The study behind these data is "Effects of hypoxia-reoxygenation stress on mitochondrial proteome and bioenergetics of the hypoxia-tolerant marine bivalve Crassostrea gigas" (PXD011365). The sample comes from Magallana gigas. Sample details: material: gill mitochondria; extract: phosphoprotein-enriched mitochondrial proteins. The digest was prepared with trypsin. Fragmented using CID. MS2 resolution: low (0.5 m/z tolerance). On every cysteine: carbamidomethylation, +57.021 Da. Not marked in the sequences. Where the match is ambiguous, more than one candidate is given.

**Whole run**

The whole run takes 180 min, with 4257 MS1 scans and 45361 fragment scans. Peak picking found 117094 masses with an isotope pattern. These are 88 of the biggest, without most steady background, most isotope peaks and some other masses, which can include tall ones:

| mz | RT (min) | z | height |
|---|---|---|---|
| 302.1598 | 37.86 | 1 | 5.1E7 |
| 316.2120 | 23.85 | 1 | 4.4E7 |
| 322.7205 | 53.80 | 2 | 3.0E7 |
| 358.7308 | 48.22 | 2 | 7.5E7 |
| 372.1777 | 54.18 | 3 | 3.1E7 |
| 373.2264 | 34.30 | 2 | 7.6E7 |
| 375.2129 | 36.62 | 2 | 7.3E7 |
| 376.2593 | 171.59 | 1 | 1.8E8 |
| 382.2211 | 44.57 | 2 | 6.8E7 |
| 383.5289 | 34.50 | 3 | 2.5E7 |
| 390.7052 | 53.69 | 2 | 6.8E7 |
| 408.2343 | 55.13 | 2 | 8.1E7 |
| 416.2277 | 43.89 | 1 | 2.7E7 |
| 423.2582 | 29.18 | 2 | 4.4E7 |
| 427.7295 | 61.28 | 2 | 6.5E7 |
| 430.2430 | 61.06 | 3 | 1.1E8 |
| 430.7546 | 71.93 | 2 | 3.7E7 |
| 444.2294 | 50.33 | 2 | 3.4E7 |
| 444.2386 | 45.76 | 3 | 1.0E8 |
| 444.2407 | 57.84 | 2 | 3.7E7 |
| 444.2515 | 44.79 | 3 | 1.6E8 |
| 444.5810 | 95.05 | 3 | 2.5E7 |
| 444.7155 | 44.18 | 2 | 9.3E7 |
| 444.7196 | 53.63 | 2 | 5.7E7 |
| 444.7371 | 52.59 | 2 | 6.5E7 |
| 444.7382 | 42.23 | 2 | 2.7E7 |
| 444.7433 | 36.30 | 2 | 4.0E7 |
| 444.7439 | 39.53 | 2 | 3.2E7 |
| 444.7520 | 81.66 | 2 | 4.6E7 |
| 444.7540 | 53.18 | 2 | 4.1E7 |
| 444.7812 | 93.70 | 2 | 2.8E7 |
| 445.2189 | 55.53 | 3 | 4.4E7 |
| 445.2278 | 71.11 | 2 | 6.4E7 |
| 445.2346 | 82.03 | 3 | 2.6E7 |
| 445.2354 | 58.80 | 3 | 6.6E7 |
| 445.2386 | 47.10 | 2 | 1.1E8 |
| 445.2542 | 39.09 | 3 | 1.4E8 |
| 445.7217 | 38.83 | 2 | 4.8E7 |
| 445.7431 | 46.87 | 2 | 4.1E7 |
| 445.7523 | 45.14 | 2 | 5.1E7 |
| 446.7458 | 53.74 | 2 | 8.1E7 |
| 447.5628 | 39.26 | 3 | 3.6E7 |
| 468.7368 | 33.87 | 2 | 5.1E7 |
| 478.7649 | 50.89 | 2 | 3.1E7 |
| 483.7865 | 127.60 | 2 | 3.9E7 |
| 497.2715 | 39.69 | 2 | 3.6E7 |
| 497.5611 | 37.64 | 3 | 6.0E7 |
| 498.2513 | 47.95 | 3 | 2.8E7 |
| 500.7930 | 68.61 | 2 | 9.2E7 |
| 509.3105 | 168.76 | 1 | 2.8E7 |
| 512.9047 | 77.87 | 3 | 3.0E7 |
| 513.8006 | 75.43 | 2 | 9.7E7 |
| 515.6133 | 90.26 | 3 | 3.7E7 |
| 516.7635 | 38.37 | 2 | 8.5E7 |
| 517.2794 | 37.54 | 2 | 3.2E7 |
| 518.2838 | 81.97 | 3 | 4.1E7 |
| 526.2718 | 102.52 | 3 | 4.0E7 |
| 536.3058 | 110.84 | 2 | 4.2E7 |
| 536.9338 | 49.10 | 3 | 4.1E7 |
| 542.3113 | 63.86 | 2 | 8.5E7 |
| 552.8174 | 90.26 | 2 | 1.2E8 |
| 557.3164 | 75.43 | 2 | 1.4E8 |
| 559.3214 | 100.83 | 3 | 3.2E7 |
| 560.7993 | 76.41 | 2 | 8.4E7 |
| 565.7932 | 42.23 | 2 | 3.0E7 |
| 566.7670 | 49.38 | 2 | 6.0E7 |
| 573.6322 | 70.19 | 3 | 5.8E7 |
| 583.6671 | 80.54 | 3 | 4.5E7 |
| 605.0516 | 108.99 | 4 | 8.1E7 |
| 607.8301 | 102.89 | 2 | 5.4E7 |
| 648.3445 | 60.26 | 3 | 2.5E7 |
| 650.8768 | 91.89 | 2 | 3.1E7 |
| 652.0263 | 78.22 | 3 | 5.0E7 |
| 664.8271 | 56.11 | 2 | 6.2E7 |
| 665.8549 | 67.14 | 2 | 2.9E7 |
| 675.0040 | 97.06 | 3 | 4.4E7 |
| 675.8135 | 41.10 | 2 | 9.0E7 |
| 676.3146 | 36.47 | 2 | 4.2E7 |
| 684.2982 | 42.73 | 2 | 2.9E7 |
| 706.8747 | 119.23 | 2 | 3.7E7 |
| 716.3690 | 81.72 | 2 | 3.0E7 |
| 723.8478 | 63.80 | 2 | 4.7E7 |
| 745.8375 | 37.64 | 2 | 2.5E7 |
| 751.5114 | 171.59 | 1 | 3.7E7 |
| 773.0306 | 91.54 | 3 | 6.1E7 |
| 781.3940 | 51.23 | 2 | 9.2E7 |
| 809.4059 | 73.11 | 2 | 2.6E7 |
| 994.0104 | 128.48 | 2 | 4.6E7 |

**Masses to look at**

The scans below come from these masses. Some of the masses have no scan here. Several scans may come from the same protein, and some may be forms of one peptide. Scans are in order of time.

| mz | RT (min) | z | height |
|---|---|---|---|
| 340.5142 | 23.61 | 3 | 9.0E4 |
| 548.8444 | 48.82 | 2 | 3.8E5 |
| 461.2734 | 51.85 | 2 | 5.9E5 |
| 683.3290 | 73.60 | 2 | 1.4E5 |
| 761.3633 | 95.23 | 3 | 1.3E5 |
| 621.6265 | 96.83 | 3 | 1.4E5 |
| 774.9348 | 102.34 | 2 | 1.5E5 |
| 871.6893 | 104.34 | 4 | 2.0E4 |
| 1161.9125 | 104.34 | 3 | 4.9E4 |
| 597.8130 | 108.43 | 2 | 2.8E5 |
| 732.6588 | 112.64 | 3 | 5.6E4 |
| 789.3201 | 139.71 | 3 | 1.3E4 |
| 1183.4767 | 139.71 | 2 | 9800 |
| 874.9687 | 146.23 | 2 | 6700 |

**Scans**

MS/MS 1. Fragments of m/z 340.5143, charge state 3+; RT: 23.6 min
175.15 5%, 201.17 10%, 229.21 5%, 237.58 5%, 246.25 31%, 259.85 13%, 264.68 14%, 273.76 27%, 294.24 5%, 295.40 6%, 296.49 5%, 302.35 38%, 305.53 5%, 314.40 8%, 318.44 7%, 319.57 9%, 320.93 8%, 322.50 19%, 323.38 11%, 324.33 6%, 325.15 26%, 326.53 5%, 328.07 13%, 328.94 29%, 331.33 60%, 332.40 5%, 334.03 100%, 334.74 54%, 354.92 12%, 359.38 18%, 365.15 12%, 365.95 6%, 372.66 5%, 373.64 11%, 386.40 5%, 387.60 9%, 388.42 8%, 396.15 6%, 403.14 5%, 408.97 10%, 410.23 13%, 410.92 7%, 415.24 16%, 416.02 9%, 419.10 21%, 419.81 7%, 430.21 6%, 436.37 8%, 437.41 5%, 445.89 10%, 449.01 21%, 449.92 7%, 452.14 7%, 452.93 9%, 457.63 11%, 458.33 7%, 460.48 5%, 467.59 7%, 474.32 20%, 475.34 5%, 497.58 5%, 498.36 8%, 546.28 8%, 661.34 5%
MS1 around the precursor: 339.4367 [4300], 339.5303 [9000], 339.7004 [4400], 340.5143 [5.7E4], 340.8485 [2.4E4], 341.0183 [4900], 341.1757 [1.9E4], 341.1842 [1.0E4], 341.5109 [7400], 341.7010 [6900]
Sequence: ELDTSDLVK
Match confidence: 55%
Could also be: FPNSVSNVR - 10%
Another sequence also explains some of the peaks.
Fragment annotation, assuming the first:
y2	246.25
b5²⁺	273.76
b6²⁺	331.33
parent-H2O³⁺	334.74
y3	359.38
y8²⁺	445.89
y4	474.32
y4 iso1	475.34
b5	546.28
b6	661.34

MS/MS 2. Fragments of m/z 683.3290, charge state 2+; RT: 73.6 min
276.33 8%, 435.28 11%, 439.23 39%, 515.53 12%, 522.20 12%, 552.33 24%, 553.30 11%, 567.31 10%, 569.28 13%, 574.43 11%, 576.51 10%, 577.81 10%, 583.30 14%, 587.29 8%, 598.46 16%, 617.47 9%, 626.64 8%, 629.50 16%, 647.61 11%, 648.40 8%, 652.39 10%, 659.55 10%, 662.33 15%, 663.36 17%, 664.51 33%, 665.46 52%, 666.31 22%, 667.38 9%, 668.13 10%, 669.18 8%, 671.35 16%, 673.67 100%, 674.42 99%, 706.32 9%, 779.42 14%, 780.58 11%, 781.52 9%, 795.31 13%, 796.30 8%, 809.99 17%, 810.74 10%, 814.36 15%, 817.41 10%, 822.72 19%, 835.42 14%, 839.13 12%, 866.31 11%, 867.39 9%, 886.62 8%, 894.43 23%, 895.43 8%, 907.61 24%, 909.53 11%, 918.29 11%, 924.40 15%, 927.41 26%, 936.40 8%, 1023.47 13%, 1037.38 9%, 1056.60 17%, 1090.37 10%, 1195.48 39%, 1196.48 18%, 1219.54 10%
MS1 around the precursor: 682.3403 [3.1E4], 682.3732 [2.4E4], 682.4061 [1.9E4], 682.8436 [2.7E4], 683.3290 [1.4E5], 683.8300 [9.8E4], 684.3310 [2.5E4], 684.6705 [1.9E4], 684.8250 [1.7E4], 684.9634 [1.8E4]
Sequence: GIGDEDVQIYEK
Match confidence: 99%
Could also be: nothing close
Fragment annotation:
y3	439.23
y4	552.33
y4 iso1	553.30
b6-H2O	569.28
b6	587.29
y10²⁺	598.46
y5-H2O	662.33
y5-NH3	663.36
y6	779.42
b8	814.36
y7	894.43
y7 iso1	895.43
b9	927.41
y8	1023.47
y10	1195.48
y10 iso1	1196.48
b11	1219.54

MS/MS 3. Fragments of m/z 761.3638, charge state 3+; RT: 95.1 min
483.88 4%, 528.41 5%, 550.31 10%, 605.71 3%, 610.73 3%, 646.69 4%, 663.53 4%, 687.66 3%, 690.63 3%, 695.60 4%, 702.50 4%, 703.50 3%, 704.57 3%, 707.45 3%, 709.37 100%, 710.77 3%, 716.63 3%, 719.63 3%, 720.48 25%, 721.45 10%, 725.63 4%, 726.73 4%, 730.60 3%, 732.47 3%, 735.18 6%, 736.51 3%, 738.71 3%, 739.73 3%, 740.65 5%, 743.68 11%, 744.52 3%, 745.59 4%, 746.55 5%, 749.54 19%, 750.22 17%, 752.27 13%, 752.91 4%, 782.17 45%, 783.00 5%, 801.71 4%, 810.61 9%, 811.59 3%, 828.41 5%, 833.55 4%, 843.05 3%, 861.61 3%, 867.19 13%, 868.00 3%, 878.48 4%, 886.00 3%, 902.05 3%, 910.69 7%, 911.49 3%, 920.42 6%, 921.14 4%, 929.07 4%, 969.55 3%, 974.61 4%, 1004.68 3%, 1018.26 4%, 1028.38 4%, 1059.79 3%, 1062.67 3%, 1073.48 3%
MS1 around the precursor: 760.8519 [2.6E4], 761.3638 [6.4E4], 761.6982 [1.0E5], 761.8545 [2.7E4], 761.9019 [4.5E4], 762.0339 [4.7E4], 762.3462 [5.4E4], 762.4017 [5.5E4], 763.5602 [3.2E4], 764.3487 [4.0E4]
Sequence: TPVSQDEASSAFDNIGLSQSTK
Match confidence: 90%
Could also be: nothing close
Fragment annotation:
y5	550.31
y7	720.48
y7 iso1	721.45
b15²⁺	782.17
b16²⁺	810.61
b8	828.41
y8	833.55
b17²⁺	867.19
y10	1062.67
b11	1073.48

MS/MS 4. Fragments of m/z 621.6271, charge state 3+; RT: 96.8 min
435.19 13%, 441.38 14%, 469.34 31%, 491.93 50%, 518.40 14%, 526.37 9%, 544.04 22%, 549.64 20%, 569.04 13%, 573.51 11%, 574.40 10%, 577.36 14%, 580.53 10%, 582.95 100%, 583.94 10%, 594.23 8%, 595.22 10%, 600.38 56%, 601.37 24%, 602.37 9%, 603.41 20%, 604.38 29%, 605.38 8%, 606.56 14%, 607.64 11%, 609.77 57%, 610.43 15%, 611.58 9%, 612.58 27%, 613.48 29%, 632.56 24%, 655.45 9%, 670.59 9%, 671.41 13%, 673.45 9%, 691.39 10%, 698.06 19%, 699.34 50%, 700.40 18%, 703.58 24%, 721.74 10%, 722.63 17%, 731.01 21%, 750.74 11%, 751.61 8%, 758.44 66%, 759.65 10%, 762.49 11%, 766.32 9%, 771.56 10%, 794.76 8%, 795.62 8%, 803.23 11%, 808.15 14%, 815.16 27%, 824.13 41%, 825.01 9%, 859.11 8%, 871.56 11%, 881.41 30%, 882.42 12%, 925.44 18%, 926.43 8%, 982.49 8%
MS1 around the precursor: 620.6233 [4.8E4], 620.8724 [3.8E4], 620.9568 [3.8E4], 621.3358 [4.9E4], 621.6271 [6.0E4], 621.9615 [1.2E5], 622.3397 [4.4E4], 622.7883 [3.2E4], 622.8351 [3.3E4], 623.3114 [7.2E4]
Sequence: LLNHAGCDPGEVMFFR
Match confidence: 99%
Could also be: nothing close
Fragment annotation:
b8²⁺	441.38
y3	469.34
y8²⁺	491.93
b10²⁺	518.40
b11²⁺	582.95
y4	600.38
y4 iso1	601.37
b12²⁺	632.56
b13²⁺	698.06
y5	699.34
y5 iso1	700.40
b14²⁺	771.56
b8	881.41
b8 iso1	882.42
y8	982.49

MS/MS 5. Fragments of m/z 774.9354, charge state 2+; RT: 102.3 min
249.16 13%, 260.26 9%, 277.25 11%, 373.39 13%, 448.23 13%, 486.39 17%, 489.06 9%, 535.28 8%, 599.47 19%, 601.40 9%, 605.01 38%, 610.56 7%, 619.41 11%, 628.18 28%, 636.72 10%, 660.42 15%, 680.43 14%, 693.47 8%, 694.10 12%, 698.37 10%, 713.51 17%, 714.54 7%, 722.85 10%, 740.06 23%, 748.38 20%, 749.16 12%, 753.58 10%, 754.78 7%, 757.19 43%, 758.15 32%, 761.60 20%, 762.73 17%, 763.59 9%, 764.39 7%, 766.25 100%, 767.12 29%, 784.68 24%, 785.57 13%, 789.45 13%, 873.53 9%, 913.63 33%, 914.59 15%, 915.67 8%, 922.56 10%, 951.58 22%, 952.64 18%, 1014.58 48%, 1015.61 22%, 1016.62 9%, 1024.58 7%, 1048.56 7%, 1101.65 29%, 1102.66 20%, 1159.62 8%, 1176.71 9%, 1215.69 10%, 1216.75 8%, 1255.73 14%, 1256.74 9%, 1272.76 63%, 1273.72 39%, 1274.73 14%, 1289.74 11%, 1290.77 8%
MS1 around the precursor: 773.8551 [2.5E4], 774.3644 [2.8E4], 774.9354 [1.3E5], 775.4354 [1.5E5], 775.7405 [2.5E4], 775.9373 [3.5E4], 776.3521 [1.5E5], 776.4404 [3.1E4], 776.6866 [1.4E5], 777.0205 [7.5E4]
Sequence: YLGNSTEANLLILK
Match confidence: 99%
Could also be: nothing close
Fragment annotation:
a2	249.16
y2	260.26
b2	277.25
y3	373.39
b4	448.23
y4	486.39
b5	535.28
y5	599.47
y13²⁺	693.47
y6	713.51
y6 iso1	714.54
b7-NH3	748.38
parent-H2O²⁺	766.25
y7	784.68
y7 iso1	785.57
y8	913.63
y8 iso1	914.59
y9	1014.58
y9 iso1	1015.61
y10	1101.65
y10 iso1	1102.66
b11-NH3	1159.62
b11	1176.71
y11	1215.69
y11 iso1	1216.75
y12-NH3	1255.73
y12-NH3 iso1	1256.74
y12	1272.76
y12 iso1	1273.72
b12	1289.74
b12 iso1	1290.77

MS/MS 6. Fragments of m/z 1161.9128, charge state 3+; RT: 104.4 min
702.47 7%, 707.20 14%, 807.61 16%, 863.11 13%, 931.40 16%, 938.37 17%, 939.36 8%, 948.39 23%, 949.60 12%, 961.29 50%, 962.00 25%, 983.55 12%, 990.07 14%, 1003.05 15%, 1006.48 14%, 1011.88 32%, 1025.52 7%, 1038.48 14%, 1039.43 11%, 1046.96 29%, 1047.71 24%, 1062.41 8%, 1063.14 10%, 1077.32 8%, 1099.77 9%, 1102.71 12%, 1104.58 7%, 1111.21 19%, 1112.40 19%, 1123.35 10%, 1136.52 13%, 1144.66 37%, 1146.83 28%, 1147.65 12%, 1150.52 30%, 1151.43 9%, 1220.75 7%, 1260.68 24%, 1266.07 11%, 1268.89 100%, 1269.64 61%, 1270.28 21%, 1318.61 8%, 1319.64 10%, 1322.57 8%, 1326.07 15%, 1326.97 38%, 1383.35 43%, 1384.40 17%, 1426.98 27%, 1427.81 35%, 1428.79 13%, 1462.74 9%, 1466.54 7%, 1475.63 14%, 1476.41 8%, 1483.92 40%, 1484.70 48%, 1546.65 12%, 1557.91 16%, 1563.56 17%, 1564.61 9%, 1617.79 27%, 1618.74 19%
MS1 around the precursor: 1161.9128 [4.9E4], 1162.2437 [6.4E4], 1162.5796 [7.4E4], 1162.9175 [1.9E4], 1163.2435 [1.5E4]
Sequence: VAEAFNSNDPFAQATPVTENTQNVMPLQKPPK
Match confidence: 90%
Could also be: nothing close
Fragment annotation:
b7-NH3	702.47
y7	807.61
y15²⁺	863.11
b9-NH3 or b18²⁺	931.40
y8	938.37
y8 iso1	939.36
b9	948.39
y17²⁺	961.29
y18²⁺	1011.88
y19²⁺	1046.96
y29³⁺	1062.41
y20²⁺	1111.21
y21²⁺	1146.83
y23²⁺	1268.89
y24²⁺	1326.07
y25²⁺	1383.35
y26²⁺	1426.98
b14	1462.74
y27²⁺	1483.92
b15-NH3	1546.65
b15 or b29-H2O²⁺	1563.56

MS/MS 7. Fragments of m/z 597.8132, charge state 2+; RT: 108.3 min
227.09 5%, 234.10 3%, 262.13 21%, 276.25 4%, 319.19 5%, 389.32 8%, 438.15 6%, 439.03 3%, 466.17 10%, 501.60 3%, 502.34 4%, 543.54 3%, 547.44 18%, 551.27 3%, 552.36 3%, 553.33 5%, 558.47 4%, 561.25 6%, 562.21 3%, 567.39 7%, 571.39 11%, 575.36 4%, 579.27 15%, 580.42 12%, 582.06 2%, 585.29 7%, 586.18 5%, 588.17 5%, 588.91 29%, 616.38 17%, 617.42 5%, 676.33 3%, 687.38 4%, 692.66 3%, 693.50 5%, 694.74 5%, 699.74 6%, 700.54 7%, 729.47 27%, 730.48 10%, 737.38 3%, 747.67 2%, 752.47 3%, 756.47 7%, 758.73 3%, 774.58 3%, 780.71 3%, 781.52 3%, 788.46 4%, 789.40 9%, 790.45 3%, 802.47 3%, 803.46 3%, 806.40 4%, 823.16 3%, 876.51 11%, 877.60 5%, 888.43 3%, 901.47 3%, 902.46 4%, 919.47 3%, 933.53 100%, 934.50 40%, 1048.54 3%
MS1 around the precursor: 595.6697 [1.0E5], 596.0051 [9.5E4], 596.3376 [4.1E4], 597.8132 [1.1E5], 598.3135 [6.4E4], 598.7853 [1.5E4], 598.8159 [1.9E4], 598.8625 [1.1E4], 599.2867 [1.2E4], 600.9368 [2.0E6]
Sequence: TCGFLNILEK
Match confidence: 99%
Could also be: nothing close
Fragment annotation:
a2	234.10
b2	262.13
y2	276.25
b3	319.19
y3	389.32
a4	438.15
b4	466.17
y4	502.34
y9²⁺	547.44
a5	551.27
b5-H2O	561.25
b5-H2O iso1	562.21
b5	579.27
parent-H2O²⁺	588.91
y5	616.38
y5 iso1	617.42
b6-NH3	676.33
y6	729.47
y6 iso1	730.48
b7-H2O	788.46
b7-NH3	789.40
b7-NH3 iso1	790.45
b7	806.40
y7	876.51
y7 iso1	877.60
b8-H2O	901.47
b8-NH3	902.46
b8	919.47
y8	933.53
y8 iso1	934.50
b9	1048.54

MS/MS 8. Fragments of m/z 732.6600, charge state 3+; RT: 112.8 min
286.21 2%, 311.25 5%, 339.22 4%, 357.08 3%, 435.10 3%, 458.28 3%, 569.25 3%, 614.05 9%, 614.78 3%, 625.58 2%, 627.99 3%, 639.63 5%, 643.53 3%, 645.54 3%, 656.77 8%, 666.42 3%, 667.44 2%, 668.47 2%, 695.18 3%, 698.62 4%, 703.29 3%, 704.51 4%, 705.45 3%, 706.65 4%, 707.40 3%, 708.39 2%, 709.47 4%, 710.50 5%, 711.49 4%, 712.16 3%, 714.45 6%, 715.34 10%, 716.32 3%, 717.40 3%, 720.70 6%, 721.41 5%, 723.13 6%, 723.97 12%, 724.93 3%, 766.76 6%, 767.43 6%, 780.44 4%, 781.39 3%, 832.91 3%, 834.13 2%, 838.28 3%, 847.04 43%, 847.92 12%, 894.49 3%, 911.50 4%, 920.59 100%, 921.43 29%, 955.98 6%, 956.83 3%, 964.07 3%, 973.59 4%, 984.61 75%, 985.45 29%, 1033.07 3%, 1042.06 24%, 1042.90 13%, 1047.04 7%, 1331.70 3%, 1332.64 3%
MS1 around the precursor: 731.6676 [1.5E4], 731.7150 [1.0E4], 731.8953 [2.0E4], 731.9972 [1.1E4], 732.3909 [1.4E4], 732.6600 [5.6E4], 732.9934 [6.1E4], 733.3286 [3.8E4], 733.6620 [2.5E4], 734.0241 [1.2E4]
Sequence: LDGAFCDYTEEDKMNFLK
Match confidence: 99%
Could also be: nothing close
Fragment annotation:
b3	286.21
b4-H2O	339.22
b4	357.08
y14³⁺	614.05
y10²⁺	627.99
y16³⁺	656.77
y6	780.44
y13²⁺	847.04
y14²⁺	920.59
y15²⁺	955.98
y16²⁺	984.61
y17²⁺	1042.06

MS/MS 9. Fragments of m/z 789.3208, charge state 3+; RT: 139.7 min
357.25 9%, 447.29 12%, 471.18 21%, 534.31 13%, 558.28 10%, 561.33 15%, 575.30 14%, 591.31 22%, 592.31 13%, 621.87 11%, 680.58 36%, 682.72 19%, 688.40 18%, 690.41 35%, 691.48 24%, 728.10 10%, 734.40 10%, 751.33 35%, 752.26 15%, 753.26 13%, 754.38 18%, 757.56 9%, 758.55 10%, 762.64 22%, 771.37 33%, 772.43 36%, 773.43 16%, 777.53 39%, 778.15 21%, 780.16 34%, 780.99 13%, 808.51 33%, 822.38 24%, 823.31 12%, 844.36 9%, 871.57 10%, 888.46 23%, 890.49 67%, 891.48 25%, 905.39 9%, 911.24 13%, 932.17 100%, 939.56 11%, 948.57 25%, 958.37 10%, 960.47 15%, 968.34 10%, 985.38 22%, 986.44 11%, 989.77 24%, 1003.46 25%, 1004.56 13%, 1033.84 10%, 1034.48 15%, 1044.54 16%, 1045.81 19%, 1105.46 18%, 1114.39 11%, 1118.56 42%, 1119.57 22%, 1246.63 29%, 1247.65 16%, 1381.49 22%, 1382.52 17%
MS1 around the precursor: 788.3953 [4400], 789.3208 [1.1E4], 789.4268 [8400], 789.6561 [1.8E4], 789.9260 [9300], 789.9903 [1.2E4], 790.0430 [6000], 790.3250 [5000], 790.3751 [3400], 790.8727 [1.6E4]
Sequence: QDINPCDDFFEYACGSWNK
Match confidence: 99%
Could also be: nothing close
Fragment annotation:
b3	357.25
y3	447.29
b4	471.18
y4	534.31
y5	591.31
y6	751.33
y6 iso1	752.26
y12²⁺	762.64
b13²⁺	808.51
y7	822.38
y7 iso1	823.31
b14²⁺	888.46
y15²⁺	948.57
b8	958.37
b16²⁺	960.47
y8-NH3	968.34
y8	985.38
y8 iso1	986.44
b17-H2O²⁺	1044.54
b9	1105.46
y9	1114.39
b11	1381.49
b11 iso1	1382.52

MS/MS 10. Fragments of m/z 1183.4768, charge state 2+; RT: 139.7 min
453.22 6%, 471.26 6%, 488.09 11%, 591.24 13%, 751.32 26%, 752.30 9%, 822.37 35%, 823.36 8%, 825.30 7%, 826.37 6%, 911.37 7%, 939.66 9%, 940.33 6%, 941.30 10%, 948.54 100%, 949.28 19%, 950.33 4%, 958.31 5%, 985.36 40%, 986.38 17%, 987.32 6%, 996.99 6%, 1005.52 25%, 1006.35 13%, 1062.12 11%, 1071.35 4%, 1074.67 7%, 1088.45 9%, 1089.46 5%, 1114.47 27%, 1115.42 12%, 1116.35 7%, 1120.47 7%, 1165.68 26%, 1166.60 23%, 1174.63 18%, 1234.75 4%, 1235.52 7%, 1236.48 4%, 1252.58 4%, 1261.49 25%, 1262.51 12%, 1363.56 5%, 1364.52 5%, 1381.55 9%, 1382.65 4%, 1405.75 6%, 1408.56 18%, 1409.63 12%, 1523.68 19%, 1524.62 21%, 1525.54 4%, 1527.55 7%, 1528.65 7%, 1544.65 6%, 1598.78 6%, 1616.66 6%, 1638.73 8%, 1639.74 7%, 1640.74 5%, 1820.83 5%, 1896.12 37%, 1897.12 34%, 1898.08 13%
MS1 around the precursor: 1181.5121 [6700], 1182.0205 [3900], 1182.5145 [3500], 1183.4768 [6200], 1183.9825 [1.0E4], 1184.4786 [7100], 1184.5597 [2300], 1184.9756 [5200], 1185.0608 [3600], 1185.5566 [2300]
Same neutral mass as scan 9, in a different charge state and at about the same time. The peaks in common include that scan's b8, b11, y5, y6, y7, y8, y9 and y15²⁺.
Sequence: QDINPCDDFFEYACGSWNK
Match confidence: 99%
Could also be: nothing close
Fragment annotation:
b4-H2O	453.22
b4	471.26
y5	591.24
y6	751.32
y6 iso1	752.30
y7	822.37
y7 iso1	823.36
b7-H2O	825.30
b8-H2O	940.33
b8-NH3	941.30
y15²⁺	948.54
b8	958.31
y8	985.36
y8 iso1	986.38
y16²⁺	1005.52
y17²⁺	1062.12
b9-NH3	1088.45
b9-NH3 iso1	1089.46
y9	1114.47
y9 iso1	1115.42
parent-H2O²⁺	1174.63
b10-NH3	1235.52
b10-NH3 iso1	1236.48
b10	1252.58
y10	1261.49
y10 iso1	1262.51
b11-H2O	1363.56
b11	1381.55
b11 iso1	1382.65
y11	1408.56
y11 iso1	1409.63
y12	1523.68
y12 iso1	1524.62
b12-NH3	1527.55
b12-NH3 iso1	1528.65
b12	1544.65
y13	1638.73
y13 iso1	1639.74

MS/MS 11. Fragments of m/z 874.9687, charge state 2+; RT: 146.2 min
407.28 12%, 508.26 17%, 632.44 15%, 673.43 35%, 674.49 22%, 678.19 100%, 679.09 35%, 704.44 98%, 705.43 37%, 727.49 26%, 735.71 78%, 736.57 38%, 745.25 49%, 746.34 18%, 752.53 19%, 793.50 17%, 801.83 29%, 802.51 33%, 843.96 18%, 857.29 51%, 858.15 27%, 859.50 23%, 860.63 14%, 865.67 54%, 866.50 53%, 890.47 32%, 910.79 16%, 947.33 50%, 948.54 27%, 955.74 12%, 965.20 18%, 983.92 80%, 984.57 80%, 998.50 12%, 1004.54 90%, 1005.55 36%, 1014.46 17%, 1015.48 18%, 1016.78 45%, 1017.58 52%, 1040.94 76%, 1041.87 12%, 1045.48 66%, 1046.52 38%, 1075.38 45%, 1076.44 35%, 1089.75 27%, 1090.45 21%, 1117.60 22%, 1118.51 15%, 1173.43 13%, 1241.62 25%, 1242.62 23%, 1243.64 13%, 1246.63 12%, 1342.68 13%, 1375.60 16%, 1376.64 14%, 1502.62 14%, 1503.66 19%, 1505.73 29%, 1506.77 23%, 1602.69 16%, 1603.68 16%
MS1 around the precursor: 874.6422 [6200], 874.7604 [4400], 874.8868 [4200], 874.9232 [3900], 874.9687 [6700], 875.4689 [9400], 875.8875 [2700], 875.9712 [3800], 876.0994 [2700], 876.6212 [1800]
Sequence: IFLEELGGWPVTYPK
Match confidence: 99%
Could also be: nothing close
Fragment annotation:
y3	407.28
y4	508.26
b5	632.44
y6	704.44
y6 iso1	705.43
b6-H2O	727.49
b6 or y13²⁺	745.25
b7	802.51
b8	859.50
b8 iso1	860.63
parent-H2O²⁺	865.67
y7	890.47
y8	947.33
y9	1004.54
y9 iso1	1005.55
b9	1045.48
b9 iso1	1046.52
y10	1117.60
y10 iso1	1118.51
b11	1241.62
b11 iso1	1242.62
y11	1246.63
b12	1342.68
y12	1375.60
y12 iso1	1376.64
b13	1505.73
b13 iso1	1506.77
b14	1602.69
b14 iso1	1603.68

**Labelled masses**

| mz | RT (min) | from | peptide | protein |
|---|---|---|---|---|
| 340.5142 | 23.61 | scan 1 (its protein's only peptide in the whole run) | ELDTSDLVK (uncertain) | Uncharacterized protein (K1PXN4), if the peptide is right (rests on one peptide) |
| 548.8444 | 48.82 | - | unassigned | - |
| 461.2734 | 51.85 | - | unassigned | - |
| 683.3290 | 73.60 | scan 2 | GIGDEDVQIYEK | Neprilysin (A0A8W8K1L3) |
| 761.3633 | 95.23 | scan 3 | TPVSQDEASSAFDNIGLSQSTK | Protein transport protein Sec31A (A0A8W8L6S0) |
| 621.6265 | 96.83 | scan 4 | LLNHAGCDPGEVMFFR | Uridine phosphorylase 2 (K1QGJ2) |
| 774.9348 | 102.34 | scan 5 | YLGNSTEANLLILK | Protein transport protein Sec31A (A0A8W8L6S0) |
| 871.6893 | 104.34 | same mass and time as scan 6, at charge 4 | VAEAFNSNDPFAQATPVTENTQNVMPLQKPPK | Protein transport protein Sec31A (A0A8W8L6S0) |
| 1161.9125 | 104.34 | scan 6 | VAEAFNSNDPFAQATPVTENTQNVMPLQKPPK | Protein transport protein Sec31A (A0A8W8L6S0) |
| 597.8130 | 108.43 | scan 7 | TCGFLNILEK | Pleckstrin-like protein domain-containing family A member 2 (K1RM81) |
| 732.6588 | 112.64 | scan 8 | LDGAFCDYTEEDKMNFLK | Uridine phosphorylase 2 (K1QGJ2) |
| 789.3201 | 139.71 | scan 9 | QDINPCDDFFEYACGSWNK | Neprilysin (A0A8W8K1L3) |
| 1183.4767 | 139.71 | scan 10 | QDINPCDDFFEYACGSWNK | Neprilysin (A0A8W8K1L3) |
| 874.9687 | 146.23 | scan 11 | IFLEELGGWPVTYPK | Neprilysin (A0A8W8K1L3) |

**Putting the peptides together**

- Scans 2, 9, 10 and 11: 3 peptides of Neprilysin (A0A8W8K1L3, Magallana gigas). These scans cover residues 124-142, 209-223 and 284-295 of its 786 residues.
- Scans 3, 5 and 6: 3 peptides of Protein transport protein Sec31A (A0A8W8L6S0, Magallana gigas). These scans cover residues 358-389, 549-570 and 789-802 of its 1220 residues.
- Scans 4 and 8: 2 peptides of Uridine phosphorylase 2 (CGI_10001818, K1QGJ2, Magallana gigas). These scans cover residues 124-139 and 220-237 of its 311 residues.